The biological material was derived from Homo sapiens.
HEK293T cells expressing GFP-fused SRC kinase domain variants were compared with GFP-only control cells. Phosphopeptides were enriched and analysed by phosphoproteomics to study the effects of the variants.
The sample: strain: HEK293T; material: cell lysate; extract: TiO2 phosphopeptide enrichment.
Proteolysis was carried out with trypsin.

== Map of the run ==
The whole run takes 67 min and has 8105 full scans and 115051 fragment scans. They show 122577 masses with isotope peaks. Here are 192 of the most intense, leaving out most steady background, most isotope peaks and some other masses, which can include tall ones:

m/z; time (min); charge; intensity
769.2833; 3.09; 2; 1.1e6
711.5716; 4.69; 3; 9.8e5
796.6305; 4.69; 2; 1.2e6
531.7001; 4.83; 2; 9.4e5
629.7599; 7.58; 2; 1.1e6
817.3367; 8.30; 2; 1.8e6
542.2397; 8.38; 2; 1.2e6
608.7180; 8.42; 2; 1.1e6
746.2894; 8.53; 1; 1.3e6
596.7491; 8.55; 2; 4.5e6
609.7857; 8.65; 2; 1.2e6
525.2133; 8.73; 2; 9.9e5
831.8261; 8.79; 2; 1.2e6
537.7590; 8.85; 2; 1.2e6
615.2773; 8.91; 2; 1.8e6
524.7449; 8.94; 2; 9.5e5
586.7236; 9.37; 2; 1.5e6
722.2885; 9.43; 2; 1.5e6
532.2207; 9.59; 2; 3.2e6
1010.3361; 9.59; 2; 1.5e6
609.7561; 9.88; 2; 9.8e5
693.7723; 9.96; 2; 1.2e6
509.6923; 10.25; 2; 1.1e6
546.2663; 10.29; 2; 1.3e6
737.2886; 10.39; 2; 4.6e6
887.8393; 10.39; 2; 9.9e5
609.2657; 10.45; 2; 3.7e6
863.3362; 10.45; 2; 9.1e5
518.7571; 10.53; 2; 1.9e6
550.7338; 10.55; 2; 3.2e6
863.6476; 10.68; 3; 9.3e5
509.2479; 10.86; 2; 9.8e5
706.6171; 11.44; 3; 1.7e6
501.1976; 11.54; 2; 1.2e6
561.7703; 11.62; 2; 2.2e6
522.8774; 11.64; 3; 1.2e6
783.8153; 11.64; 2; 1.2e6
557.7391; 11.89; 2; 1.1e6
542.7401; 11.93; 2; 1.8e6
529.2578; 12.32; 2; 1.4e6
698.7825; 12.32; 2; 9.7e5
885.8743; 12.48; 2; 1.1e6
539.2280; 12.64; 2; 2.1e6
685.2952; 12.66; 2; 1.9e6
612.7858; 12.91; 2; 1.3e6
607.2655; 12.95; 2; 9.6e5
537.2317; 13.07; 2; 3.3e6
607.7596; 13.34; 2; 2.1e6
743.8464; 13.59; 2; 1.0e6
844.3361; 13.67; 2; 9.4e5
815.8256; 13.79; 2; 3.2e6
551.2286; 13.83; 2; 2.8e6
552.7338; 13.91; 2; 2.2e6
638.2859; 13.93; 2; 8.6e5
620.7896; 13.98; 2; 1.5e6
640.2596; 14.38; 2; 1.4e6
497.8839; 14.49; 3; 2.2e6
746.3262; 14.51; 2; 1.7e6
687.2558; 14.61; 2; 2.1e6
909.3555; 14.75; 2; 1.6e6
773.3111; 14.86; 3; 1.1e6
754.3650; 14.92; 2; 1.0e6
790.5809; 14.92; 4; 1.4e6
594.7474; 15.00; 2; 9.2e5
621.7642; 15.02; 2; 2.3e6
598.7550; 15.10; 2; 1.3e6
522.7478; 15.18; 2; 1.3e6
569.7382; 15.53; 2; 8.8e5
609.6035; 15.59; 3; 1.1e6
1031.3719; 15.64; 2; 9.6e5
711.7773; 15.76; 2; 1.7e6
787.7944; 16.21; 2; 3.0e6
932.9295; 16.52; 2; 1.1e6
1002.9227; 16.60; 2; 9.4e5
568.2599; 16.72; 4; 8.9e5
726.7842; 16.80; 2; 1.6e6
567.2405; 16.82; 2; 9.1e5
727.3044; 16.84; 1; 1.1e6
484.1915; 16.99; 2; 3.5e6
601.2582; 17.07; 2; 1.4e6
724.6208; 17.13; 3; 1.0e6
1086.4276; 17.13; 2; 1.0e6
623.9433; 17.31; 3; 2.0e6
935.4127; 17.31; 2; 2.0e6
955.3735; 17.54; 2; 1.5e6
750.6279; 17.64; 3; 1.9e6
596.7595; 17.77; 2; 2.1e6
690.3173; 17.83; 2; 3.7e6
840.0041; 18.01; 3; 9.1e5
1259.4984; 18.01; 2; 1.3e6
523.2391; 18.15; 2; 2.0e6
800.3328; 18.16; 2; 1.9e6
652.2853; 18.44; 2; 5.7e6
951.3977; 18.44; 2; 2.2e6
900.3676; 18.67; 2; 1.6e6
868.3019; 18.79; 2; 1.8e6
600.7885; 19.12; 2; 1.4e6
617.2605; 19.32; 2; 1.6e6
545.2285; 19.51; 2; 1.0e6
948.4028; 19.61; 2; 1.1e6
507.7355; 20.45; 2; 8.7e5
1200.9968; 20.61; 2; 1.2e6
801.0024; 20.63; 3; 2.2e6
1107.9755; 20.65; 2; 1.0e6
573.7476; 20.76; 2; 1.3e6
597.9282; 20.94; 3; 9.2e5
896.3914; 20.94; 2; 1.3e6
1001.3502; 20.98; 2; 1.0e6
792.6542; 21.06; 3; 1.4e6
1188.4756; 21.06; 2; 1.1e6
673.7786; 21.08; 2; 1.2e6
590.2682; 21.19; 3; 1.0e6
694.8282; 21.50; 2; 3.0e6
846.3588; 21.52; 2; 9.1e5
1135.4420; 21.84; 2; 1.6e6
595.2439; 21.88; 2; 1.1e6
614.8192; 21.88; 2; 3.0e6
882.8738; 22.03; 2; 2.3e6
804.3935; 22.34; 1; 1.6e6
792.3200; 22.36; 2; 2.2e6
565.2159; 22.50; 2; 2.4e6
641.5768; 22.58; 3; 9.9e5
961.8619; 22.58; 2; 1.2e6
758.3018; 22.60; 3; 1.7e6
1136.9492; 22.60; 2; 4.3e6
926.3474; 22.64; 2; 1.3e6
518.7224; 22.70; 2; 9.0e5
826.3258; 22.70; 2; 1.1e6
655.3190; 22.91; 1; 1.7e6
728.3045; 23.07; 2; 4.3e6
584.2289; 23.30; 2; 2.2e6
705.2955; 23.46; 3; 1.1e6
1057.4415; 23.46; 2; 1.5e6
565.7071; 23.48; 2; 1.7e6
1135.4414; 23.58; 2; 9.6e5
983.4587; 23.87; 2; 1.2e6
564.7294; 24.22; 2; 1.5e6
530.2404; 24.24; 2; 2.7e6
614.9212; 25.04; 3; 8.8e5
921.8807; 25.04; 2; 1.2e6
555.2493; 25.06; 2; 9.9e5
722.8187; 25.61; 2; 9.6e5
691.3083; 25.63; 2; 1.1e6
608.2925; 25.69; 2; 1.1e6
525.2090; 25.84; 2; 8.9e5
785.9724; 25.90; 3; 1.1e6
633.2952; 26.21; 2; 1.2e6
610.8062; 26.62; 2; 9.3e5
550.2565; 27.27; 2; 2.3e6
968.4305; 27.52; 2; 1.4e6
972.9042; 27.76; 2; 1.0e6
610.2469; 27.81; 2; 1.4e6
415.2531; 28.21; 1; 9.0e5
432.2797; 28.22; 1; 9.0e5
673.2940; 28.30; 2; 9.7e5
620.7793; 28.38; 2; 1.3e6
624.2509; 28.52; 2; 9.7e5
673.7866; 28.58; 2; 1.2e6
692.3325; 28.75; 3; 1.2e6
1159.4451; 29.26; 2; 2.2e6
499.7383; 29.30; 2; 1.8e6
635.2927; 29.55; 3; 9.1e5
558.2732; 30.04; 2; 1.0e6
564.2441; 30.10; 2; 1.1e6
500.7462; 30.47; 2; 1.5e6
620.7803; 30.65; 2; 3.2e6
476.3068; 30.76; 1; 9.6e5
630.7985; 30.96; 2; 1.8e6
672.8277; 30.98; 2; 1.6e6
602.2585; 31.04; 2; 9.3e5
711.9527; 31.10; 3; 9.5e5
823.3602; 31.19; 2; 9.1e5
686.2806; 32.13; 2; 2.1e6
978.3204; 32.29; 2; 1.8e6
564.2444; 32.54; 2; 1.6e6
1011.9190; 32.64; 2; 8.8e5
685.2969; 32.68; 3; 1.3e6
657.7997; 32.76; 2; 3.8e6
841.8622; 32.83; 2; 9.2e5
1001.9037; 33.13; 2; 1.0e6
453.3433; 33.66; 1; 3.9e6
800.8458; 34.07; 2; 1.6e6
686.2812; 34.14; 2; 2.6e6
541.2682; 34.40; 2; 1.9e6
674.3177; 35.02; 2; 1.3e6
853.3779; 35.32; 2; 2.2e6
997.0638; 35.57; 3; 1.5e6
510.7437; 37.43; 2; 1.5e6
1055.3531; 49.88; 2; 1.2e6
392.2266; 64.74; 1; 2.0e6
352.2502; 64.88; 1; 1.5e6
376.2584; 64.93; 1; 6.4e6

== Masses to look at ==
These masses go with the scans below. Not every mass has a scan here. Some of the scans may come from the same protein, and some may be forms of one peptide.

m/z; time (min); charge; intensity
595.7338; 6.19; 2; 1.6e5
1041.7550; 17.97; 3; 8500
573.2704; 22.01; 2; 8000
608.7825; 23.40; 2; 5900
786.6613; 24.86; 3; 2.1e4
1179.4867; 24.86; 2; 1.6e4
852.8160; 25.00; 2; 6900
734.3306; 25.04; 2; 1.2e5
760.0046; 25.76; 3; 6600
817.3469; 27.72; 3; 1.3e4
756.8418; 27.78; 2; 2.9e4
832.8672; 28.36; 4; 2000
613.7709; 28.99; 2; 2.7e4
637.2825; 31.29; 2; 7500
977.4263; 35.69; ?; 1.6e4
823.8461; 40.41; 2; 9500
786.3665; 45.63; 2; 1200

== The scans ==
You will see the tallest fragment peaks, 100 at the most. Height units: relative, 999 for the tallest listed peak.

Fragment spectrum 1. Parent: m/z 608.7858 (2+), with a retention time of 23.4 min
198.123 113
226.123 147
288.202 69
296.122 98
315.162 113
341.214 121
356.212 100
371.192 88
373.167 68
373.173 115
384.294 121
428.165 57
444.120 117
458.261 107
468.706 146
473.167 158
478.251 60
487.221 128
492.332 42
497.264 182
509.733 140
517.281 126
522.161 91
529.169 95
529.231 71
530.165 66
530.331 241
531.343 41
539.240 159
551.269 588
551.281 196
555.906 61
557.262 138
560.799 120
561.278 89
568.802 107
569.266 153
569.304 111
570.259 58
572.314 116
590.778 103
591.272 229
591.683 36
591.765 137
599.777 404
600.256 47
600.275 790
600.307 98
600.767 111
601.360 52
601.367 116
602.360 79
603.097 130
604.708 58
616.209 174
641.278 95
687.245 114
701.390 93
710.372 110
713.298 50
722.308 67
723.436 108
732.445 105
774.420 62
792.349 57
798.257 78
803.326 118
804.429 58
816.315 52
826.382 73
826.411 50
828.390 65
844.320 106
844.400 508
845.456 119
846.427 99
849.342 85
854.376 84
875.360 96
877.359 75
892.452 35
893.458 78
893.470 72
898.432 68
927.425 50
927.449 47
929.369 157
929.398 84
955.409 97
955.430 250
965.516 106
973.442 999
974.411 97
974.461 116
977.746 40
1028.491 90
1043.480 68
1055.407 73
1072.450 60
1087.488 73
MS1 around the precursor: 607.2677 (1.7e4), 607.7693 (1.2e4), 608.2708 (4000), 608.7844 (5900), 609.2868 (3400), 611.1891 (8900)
Possible identities: {"DKEY(+79.97)AEIIR": 0.99}
Interpreted peaks: y7 973.442, parent-NH3++ 600.275, y8++ 551.269, y6 844.400, parent-H2O++ 599.777, y7-H2O 955.430, y4 530.331, b4 616.209, b7 929.369, b2-H2O 226.123, y7++ 487.221, int(EY(+79.97)A) 444.120, y5 601.367, b3 373.173, b5 687.245, y6-H2O 826.382, y2 288.202

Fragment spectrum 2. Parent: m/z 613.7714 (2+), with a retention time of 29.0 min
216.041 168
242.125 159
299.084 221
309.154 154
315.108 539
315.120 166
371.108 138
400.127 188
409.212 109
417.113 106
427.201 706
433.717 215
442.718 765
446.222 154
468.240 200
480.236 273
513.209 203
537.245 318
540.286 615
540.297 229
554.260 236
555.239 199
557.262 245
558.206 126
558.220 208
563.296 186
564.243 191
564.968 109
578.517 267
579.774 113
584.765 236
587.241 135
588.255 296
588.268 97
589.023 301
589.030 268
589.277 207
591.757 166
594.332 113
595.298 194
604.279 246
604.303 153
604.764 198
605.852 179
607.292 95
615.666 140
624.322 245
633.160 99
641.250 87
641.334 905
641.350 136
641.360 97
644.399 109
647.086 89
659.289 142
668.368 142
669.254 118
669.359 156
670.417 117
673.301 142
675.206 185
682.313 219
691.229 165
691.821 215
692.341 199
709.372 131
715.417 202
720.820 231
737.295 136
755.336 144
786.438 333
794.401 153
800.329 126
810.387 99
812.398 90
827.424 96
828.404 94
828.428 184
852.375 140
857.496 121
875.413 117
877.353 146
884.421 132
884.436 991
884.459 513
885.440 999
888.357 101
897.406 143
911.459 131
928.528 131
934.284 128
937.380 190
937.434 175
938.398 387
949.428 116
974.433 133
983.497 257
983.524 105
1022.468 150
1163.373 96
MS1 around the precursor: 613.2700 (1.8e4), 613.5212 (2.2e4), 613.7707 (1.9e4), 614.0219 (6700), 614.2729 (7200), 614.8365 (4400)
Possible identities: {"Y(+79.97)VGWTLHDR": 0.99}
Interpreted peaks: y7 iso1 885.440, y7 884.436, y5 641.334, y7++ 442.718, y3 427.201, y4 540.286, a2 315.108, y8 983.497, y7-H2O++ 433.717, parent-H2O++ 604.764, b7 937.380, b3 400.127, a1 216.041, b6 800.329, b5-H2O 669.254, y6-NH3 810.387, y6 827.424

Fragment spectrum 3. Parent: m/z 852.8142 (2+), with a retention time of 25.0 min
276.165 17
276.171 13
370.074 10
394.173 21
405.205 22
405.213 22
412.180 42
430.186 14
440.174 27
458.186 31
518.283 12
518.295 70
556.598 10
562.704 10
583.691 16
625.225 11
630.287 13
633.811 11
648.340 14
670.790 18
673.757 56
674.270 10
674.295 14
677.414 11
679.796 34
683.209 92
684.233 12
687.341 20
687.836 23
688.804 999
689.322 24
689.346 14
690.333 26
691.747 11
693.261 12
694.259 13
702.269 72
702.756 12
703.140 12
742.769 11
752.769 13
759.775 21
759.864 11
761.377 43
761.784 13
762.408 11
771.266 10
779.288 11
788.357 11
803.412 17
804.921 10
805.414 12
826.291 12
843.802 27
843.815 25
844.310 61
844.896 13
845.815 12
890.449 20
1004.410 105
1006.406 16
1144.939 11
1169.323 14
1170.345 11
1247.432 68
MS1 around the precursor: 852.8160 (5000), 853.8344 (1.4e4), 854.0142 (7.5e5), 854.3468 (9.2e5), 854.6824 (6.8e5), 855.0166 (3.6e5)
Possible identities: {"EGDGVY(+79.97)Y(+79.97)NELETR": 0.99}
Interpreted peaks: y7 1004.410, b6-H2O 683.209, y10++ 702.269, y4 518.295, y8 1247.432, parent-NH3++ 844.310, y9++ 673.757, y6 761.377, b5 458.186, b5-H2O 440.174, parent-H2O++ 843.802, y3 405.205, y11++ 759.775, y2 276.165, b9-H2O 1169.323, y10-H2O++ 693.261, y12-H2O++ 779.288

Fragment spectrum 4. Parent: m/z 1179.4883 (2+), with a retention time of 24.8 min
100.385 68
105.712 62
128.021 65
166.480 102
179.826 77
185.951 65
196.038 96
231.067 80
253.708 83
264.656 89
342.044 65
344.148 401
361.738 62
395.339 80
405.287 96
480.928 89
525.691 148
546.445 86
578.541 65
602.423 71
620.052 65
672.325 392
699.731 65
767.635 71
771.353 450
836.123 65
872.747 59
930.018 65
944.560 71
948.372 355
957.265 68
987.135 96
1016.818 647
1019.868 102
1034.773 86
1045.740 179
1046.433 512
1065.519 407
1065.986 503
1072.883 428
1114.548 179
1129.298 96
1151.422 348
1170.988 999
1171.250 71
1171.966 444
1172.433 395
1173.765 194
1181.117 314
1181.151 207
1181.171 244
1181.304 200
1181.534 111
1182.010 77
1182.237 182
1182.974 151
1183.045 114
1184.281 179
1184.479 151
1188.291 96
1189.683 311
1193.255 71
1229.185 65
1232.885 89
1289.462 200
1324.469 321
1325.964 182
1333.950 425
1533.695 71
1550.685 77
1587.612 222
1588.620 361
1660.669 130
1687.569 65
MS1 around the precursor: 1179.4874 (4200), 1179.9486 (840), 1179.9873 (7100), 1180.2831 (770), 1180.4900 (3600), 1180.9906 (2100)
Possible identities: {"DDIIENAPTTHTEEY(+79.97)SGEEK": 0.45, "DDIIENAPTTHTEEYS(+79.97)GEEK": 0.10, "something unlisted": 0.45}
Interpreted peaks (best match): parent-NH3++ 1170.988, b7 771.353, b3 344.148, y13 iso1 1588.620, y9 1151.422, y13 1587.612

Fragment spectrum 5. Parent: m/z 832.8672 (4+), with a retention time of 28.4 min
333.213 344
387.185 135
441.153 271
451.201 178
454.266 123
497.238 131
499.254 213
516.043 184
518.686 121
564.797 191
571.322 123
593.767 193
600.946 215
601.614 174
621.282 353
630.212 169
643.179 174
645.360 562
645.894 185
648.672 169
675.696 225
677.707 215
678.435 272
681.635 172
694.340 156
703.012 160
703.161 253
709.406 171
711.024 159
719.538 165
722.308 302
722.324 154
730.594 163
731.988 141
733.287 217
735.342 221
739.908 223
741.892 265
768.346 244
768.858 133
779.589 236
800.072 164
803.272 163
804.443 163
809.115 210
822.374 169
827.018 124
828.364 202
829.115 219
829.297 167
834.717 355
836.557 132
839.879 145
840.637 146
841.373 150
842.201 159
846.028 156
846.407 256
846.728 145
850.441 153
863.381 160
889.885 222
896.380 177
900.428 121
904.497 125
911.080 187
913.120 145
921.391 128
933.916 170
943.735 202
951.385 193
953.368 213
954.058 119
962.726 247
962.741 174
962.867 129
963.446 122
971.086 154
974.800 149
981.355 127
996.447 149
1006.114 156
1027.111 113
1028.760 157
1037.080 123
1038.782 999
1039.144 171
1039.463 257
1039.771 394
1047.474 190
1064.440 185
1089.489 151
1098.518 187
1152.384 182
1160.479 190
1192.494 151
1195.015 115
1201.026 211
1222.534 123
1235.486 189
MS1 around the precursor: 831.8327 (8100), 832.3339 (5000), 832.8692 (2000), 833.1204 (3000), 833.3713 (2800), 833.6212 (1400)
Possible identities: {"TIDLGAAAHY(+79.97)TGDKASPDQNASTHT(+79.97)PQSSVK": 0.20, "TIDLGAAAHYTGDKAS(+79.97)PDQNASTHT(+79.97)PQSSVK": 0.15, "TIDLGAAAHY(+79.97)TGDKASPDQNAS(+79.97)THTPQSSVK": 0.10, "TIDLGAAAHY(+79.97)TGDKAS(+79.97)PDQNASTHTPQSSVK": 0.05, "something unlisted": 0.50}
Interpreted peaks (best match): y29+++ 1038.782, y6 645.360, y3 333.213, y19++ 1039.463, parent-H2O++++ 828.364, y26+++ 943.735, y24+++ 896.380, y27+++ 962.741, b9 850.441, b21++ 1089.489, y22+++ 827.018, y11 1222.534, y8 963.446

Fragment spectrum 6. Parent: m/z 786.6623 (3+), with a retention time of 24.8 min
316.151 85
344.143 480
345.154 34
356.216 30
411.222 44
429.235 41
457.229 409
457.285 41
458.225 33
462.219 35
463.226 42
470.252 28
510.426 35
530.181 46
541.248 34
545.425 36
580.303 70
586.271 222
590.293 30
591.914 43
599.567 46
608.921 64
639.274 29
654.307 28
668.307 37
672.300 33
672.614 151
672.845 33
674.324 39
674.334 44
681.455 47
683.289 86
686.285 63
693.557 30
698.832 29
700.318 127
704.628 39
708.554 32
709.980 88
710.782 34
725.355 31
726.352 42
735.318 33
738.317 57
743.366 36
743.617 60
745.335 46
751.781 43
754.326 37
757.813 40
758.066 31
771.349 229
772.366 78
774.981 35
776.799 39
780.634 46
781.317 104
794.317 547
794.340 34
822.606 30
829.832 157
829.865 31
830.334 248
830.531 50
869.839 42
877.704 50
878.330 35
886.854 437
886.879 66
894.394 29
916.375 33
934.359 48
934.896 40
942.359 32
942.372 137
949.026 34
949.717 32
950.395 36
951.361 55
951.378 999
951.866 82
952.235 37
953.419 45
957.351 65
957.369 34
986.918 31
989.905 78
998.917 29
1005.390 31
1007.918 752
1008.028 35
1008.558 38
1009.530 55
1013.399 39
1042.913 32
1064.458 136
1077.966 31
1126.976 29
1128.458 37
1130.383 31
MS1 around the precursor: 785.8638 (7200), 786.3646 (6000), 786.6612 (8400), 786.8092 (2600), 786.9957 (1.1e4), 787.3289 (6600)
Possible identities: {"DDIIENAPTTHTEEY(+79.97)SGEEK": 0.85, "something unlisted": 0.15}
Interpreted peaks: y16++ 951.378, y17++ 1007.918, y13++ 794.317, b3 344.143, y15++ 886.854, b4 457.229, y14++ iso1 830.334, b7 771.349, b5 586.271, y14++ 829.832, y16-H2O++ 942.372, y18++ 1064.458, b6 700.318, y18+++ 709.980, b6-NH3 683.289, a3 316.151, a4 429.235, b7-NH3 754.326, y4 462.219, int(IIE) 356.216, y17-H2O++ 998.917

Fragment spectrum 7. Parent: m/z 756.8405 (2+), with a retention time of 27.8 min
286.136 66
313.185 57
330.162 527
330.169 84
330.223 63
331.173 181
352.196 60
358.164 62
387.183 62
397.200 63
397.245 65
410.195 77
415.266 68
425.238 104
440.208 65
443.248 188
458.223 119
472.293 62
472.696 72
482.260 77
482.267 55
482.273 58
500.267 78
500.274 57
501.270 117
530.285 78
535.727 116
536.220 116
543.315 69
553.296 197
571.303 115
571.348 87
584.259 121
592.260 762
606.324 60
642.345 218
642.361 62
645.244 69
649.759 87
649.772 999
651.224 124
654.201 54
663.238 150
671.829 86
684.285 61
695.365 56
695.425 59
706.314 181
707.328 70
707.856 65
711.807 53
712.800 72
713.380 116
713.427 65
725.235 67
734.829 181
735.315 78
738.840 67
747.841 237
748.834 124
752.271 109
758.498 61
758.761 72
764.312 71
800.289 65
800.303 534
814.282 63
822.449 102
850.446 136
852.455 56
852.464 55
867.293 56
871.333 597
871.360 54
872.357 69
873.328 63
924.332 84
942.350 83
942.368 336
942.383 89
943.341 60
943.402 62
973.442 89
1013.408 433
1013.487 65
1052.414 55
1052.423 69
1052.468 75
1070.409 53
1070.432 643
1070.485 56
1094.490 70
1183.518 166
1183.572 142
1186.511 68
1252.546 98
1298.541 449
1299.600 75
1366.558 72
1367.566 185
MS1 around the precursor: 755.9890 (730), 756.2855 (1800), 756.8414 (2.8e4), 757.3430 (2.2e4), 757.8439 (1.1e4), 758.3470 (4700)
Possible identities: {"TIDLGAAAHY(+79.97)TGDK": 0.99}
Interpreted peaks: y12++ 649.772, y11++ 592.260, y10 1070.432, y7 871.333, y6 800.303, y12 1298.541, y9 1013.408, y8 942.368, parent-H2O++ 747.841, b7 642.345, b6-H2O 553.296, b4 443.248, y13++ 706.314, y11 1183.518, y5 663.238, b9 850.446, y10++ 535.727, b8 713.380, b6 571.303, b4-H2O 425.238, a9 822.449, b3 330.169, b5-H2O 482.260, b13 1366.558, a6 543.315, y10-H2O 1052.423, parent-H3PO4++ 707.856, b5 500.274, int(LGAA) 313.185, b8-H2O 695.365

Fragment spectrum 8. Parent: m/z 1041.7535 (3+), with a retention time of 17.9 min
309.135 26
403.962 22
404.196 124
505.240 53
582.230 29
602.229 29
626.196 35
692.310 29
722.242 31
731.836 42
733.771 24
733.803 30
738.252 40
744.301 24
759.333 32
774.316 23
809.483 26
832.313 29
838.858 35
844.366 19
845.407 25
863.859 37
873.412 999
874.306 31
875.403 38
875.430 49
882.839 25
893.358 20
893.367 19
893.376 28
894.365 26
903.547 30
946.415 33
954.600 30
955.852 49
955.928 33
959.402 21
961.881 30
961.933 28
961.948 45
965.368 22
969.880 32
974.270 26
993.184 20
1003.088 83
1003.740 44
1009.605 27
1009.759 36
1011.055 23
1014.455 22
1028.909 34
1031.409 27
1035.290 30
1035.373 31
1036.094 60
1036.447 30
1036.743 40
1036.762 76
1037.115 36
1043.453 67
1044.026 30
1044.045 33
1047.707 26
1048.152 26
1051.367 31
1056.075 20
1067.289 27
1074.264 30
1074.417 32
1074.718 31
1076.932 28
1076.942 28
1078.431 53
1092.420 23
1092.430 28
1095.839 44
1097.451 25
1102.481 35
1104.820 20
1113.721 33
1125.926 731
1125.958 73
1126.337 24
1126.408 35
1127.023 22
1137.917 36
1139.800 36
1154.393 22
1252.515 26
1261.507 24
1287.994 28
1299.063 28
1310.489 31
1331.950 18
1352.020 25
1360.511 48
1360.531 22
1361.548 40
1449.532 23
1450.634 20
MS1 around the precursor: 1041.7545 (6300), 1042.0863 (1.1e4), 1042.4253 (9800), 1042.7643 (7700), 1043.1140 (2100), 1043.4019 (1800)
Possible identities: {"HSSNSSSGPVSSSSATQSS(+79.97)SSDVDSDATPC(+57.02)K": 0.25, "HSSNSSSGPVSSSSATQS(+79.97)SSSDVDSDATPC(+57.02)K": 0.25, "HSSNSSSGPVSSSSATQSSS(+79.97)SDVDSDATPC(+57.02)K": 0.15, "HSSNSSSGPVSSSSATQSSSS(+79.97)DVDSDATPC(+57.02)K": 0.15, "something unlisted": 0.20}
Interpreted peaks (best match): y3 404.196, y4 505.240, y18++ 961.881, b6-H2O 582.230, y15++ 832.313, b28-NH3++ 1352.020, y16++ 882.839, b12-NH3 1097.451, b8 744.301, y21++ 1092.420, b28++ 1360.531, b20++ 965.368, y8 893.367

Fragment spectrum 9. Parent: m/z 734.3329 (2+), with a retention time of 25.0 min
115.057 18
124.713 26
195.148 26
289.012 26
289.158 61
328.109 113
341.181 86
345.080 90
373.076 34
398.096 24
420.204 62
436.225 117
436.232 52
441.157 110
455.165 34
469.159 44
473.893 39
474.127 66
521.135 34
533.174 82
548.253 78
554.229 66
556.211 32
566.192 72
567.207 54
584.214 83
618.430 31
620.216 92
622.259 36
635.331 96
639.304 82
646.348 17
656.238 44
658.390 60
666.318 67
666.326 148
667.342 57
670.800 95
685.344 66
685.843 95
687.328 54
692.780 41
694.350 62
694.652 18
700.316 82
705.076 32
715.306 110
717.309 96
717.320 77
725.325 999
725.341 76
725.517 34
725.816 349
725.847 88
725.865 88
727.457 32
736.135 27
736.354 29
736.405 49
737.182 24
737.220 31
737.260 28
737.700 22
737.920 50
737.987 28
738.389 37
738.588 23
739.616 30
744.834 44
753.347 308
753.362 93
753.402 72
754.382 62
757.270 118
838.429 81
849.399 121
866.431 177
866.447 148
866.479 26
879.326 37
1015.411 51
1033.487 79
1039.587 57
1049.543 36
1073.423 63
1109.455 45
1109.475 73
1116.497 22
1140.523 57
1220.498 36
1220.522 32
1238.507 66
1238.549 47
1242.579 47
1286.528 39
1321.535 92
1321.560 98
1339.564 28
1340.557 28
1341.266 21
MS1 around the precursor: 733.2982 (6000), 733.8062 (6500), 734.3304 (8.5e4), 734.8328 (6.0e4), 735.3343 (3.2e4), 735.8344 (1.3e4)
Possible identities: {"KTEY(+79.97)ISTEFNR": 0.99}
Interpreted peaks: parent-H2O++ 725.325, parent-NH3++ 725.816, y6 753.347, y7 866.431, y7-NH3 849.399, b5 715.306, parent-H3PO4++ iso1 685.843, y10-H2O 1321.535, b3-H2O 341.181, b4-H2O 584.214, y4-NH3 548.253, y8 1109.475, y5 666.318, parent-H3PO4++ 685.344, y9 1238.507, int(TEY(+79.97)) 474.127, y2 289.158, y3 436.232, b8-NH3 1015.411, y9-H2O 1220.498, y10 1339.564, y10 iso1 1340.557

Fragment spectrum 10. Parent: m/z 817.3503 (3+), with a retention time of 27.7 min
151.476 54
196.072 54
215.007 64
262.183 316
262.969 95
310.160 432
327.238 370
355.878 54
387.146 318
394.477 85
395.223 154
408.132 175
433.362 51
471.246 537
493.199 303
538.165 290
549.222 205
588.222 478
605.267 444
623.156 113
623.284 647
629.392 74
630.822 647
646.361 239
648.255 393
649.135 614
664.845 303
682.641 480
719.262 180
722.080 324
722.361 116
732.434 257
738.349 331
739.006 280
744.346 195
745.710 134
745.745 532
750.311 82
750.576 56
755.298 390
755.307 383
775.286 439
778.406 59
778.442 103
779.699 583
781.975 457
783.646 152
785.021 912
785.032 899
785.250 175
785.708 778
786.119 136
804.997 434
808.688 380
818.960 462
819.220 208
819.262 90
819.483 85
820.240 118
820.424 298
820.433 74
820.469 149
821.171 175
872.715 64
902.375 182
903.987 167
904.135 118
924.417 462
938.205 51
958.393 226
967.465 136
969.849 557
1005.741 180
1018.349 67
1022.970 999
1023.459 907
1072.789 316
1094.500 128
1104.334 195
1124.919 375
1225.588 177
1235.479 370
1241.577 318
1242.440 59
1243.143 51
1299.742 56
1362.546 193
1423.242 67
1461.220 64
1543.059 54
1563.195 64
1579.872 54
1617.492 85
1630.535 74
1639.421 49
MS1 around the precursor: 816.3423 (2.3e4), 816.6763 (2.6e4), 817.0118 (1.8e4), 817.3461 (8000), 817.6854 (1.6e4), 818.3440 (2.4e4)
Possible identities: no confident match

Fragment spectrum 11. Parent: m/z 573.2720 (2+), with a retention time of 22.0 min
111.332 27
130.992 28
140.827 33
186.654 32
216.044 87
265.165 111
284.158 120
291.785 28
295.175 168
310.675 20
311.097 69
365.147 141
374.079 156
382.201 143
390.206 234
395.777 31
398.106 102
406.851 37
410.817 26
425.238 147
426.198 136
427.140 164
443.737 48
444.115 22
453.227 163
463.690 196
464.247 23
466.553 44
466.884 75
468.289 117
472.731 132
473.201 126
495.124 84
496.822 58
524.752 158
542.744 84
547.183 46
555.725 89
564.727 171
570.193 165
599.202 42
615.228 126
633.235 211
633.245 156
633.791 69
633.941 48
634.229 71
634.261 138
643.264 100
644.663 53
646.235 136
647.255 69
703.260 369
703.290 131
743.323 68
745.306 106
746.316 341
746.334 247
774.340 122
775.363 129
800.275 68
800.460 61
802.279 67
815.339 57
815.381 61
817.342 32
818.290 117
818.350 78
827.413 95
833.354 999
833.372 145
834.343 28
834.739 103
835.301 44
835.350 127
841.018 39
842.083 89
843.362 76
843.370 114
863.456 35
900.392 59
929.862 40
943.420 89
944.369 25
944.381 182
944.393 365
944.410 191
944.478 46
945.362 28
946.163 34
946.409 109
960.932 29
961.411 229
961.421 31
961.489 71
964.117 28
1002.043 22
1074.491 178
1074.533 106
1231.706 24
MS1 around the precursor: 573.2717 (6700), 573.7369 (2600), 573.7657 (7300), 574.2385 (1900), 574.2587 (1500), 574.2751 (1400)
Possible identities: {"ALQSLY(+79.97)TNR": 0.99}
Interpreted peaks: y6 833.354, y5 746.316, y3 390.206, y7 961.411, y4 633.235, y7-NH3 944.381, y8 1074.491, b3-H2O 295.175, b4-H2O 382.201, y5-NH3++ 365.147, y4-H2O 615.228, y6-H2O 815.339

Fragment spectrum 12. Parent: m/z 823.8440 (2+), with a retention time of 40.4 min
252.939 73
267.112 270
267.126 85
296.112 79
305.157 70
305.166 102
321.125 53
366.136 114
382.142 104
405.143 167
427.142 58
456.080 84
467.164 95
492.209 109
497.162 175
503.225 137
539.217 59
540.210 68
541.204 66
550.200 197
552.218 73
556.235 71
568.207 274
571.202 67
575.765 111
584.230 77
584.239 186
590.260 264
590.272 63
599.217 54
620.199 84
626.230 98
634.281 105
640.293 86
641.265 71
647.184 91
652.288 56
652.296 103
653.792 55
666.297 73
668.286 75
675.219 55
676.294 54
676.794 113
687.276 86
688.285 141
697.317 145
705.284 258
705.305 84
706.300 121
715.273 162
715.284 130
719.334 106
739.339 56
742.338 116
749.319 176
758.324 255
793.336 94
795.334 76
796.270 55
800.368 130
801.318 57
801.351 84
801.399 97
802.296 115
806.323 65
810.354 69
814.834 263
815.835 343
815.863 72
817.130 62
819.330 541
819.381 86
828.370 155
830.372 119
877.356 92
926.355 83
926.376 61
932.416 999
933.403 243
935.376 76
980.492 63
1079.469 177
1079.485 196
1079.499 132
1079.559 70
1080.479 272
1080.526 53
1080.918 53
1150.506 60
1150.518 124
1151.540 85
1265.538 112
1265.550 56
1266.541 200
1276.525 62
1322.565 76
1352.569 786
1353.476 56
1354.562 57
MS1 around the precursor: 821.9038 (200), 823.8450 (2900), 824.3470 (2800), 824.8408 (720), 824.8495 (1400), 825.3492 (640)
Possible identities: {"MYSDAFLNDSY(+79.97)LK": 0.99}
Interpreted peaks: y7 932.416, y11 1352.569, y6 819.330, b5 568.207, a2 267.112, y4 590.260, parent-H2O++ 814.834, y5 705.284, y12++ 758.324, b5-H2O 550.200, y8 1079.485, y12-H2O++ 749.319, b4 497.162, b6 715.273, b7 828.370, y3 503.225, a7 800.368, y9 1150.518, y6-NH3 802.296, y11++ 676.794, y9++ 575.765, b3 382.142, y5-H2O 687.276, y11-NH3++ 668.286, b7-H2O 810.354, a5 540.210, y6-H2O 801.318, y10 1265.550

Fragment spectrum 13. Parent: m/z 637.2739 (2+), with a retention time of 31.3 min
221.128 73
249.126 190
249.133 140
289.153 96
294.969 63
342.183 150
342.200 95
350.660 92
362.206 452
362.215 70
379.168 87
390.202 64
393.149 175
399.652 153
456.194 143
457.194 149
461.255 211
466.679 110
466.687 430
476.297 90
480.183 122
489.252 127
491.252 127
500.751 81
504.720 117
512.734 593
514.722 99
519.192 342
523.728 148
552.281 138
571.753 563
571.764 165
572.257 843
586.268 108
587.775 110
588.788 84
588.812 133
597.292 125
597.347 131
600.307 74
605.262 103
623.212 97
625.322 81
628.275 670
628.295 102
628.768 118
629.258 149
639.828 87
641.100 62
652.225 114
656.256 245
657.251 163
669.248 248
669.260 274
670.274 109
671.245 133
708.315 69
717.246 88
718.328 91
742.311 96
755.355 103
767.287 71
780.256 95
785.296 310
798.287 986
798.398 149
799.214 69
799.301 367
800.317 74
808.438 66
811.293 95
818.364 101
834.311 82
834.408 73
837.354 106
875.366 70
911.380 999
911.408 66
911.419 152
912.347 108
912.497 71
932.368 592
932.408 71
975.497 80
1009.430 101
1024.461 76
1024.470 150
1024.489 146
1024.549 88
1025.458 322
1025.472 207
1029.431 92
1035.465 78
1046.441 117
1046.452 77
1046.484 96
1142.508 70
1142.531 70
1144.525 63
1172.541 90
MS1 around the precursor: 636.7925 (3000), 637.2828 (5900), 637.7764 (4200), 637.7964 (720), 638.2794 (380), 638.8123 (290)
Possible identities: {"MPLFEHY(+79.97)TR": 0.99}
Interpreted peaks: parent-H2O++ 628.275, y6 932.368, y8++ 571.753, y6++ 466.687, y3 519.192, y5 785.296, y4 656.256, a4 461.255, y5++ 393.149, b3 342.183, b4 489.252, parent-NH3++ 628.768, b6 755.355, y7-NH3++ 514.722, y5-H2O 767.287, y8 1142.508, int(LFE) 390.202

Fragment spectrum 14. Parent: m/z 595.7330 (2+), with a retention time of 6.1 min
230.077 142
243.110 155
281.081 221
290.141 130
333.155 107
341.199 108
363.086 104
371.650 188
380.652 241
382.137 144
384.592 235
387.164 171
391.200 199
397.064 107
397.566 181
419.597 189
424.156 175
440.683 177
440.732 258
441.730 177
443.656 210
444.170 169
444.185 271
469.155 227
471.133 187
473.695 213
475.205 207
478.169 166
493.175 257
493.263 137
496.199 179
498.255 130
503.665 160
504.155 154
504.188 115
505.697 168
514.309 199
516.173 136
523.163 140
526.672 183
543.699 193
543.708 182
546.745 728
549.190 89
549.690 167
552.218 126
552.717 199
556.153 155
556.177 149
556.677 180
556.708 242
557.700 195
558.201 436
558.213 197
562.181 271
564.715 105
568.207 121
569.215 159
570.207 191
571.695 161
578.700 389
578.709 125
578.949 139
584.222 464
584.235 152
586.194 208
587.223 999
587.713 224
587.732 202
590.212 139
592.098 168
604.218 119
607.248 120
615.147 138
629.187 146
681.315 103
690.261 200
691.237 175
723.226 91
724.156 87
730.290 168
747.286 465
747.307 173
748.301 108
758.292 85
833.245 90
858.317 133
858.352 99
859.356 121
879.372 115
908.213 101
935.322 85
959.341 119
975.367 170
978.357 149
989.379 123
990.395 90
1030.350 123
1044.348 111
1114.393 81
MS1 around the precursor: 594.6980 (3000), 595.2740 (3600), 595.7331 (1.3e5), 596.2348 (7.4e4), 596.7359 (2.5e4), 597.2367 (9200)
Possible identities: {"SNNQYY(+79.97)HGK": 0.99}
Interpreted peaks: parent-NH3++ 587.223, parent-H3PO4++ 546.745, y5 747.286, y4 584.222, b4 444.185, y8-NH3++ 543.708, b5-NH3 590.212, y6-NH3 858.317, y8++ 552.218, y7 989.379, b5 607.248, b8 1044.348, y3 341.199, b6-NH3 833.245

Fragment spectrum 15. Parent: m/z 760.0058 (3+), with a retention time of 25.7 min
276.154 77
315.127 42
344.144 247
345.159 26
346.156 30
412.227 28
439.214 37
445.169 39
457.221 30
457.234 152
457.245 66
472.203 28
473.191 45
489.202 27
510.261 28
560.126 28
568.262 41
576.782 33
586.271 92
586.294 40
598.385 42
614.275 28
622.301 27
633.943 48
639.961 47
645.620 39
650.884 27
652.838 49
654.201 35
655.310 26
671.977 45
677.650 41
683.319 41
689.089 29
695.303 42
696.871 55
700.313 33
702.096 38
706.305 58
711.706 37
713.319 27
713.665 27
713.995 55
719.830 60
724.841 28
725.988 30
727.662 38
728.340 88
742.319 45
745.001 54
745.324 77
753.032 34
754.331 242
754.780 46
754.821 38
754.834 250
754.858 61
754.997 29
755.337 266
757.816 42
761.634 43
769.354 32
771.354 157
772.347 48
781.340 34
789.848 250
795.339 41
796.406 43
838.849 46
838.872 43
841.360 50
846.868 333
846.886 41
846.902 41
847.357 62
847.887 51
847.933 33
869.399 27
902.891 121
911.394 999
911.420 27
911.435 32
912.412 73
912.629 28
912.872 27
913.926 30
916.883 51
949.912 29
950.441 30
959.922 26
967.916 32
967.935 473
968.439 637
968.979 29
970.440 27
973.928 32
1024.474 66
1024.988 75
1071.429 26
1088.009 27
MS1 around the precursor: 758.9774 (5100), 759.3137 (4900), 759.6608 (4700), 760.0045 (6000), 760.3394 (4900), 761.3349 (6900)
Compared with scan 6, this peptide measures about 79.97 Da lighter. Shared peaks include that scan's b3, b4, b5, b6 and b7. Shifted by that mass, divided by the ion's charge: that scan's y13++ to 754.331, y14++ to 789.848, y15++ to 846.868, y16++ to 911.394, y17++ to 967.935.
Possible identities: {"DDIIENAPTTHTEEYSGEEK": 0.90}
Interpreted peaks: y16++ 911.394, y17++ iso1 968.439, y17++ 967.935, y15++ 846.868, y13++ iso2 755.337, y13++ iso1 754.834, y14++ 789.848, b3 344.144, y13++ 754.331, b7 771.354, b4 457.234, y16-NH3++ 902.891, b5 586.271, y2 276.154, y13-H2O++ 745.324, y18++ 1024.474, y7 841.360, int(ENA) 315.127, b5-H2O 568.262, y18+++ 683.319, y17+++ 645.620, b4-H2O 439.214, y14-NH3++ 781.340, b6 700.313, y9 1071.429

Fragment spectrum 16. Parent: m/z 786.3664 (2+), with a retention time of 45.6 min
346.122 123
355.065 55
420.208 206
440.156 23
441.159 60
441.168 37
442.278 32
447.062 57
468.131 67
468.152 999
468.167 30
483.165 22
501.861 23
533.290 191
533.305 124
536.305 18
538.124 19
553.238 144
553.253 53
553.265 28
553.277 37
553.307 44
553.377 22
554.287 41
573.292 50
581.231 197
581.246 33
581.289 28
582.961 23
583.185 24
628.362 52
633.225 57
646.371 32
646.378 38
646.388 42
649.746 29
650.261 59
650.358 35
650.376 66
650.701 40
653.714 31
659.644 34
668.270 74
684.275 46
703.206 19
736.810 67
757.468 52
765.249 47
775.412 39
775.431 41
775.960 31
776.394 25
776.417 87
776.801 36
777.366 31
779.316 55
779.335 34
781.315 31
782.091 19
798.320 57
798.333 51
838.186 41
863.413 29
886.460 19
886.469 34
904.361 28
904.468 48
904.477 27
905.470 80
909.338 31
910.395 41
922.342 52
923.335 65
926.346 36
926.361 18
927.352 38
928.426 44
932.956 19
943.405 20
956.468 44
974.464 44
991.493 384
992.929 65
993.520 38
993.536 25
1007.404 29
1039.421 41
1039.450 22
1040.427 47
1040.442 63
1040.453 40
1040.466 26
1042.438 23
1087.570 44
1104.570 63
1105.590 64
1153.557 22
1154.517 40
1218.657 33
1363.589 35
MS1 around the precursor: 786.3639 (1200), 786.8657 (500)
Possible identities: {"(-17.03)-QY(+79.97)IISEELISEGK": 0.99}
Interpreted peaks: b3 468.152, y9 991.493, y4 420.208, b4 581.231, y5 533.290, a4 553.238, int(SEE) 346.122, b5 668.270, y10 1104.570, b5-H2O 650.261, b6-H2O 779.316, b2 355.065, y6-H2O 628.362, y8 904.468, y10-NH3 1087.570, y9-NH3 974.464, y7 775.412, y6 646.378, parent-H2O++ 777.366, b7-NH3 909.338, a3 440.156, b8 1039.450, y8-H2O 886.460, b7 926.361

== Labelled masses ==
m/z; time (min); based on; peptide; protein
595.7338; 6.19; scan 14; SNNQYY(+79.97)HGK; TENT4B (or a close relative)
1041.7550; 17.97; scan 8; HSSNSSSGPVSSSSATQSS(+79.97)SSDVDSDATPC(+57.02)K (site uncertain); TENT4B (or a close relative)
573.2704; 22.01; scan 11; ALQSLY(+79.97)TNR; STAG1
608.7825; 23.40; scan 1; DKEY(+79.97)AEIIR; UBE2R2
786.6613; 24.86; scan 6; DDIIENAPTTHTEEY(+79.97)SGEEK; PRMT5
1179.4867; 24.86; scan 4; DDIIENAPTTHTEEY(+79.97)SGEEK (only a guess); PRMT5, if the peptide is right
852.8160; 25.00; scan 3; EGDGVY(+79.97)Y(+79.97)NELETR; PAF1
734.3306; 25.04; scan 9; KTEY(+79.97)ISTEFNR; PAF1
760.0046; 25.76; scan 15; DDIIENAPTTHTEEYSGEEK; PRMT5
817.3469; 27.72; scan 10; unlabelled; -
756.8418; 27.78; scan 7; TIDLGAAAHY(+79.97)TGDK; CLINT1
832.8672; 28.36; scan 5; TIDLGAAAHY(+79.97)TGDKASPDQNASTHT(+79.97)PQSSVK (only a guess); CLINT1, if the peptide is right
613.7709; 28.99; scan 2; Y(+79.97)VGWTLHDR; STAG1
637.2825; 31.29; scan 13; MPLFEHY(+79.97)TR; LAP3
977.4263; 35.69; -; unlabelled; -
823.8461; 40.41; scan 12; MYSDAFLNDSY(+79.97)LK; STAG1 (or a close relative)
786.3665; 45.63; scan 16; (-17.03)-QY(+79.97)IISEELISEGK; NUDT5

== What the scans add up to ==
- Scans 2, 11 and 12: 3 peptides of Cohesin subunit SA-1 (STAG1, Q8WVM7). These scans cover residues 321-342 and 353-361 of its 1258 residues. 1 of the peptides could also come from a close relative.
- Scans 3 and 9: 2 peptides of RNA polymerase II-associated factor 1 homolog (PAF1, Q8N7H5). These scans cover residues 133-143 and 317-329 of its 531 residues.
- Scans 8 and 14: 2 peptides of Isoform 5 of Terminal nucleotidyltransferase 4B (TENT4B, Q8NDF8-5). These scans cover residues 563-593 and 675-683 of its 698 residues. Each could also come from a close relative.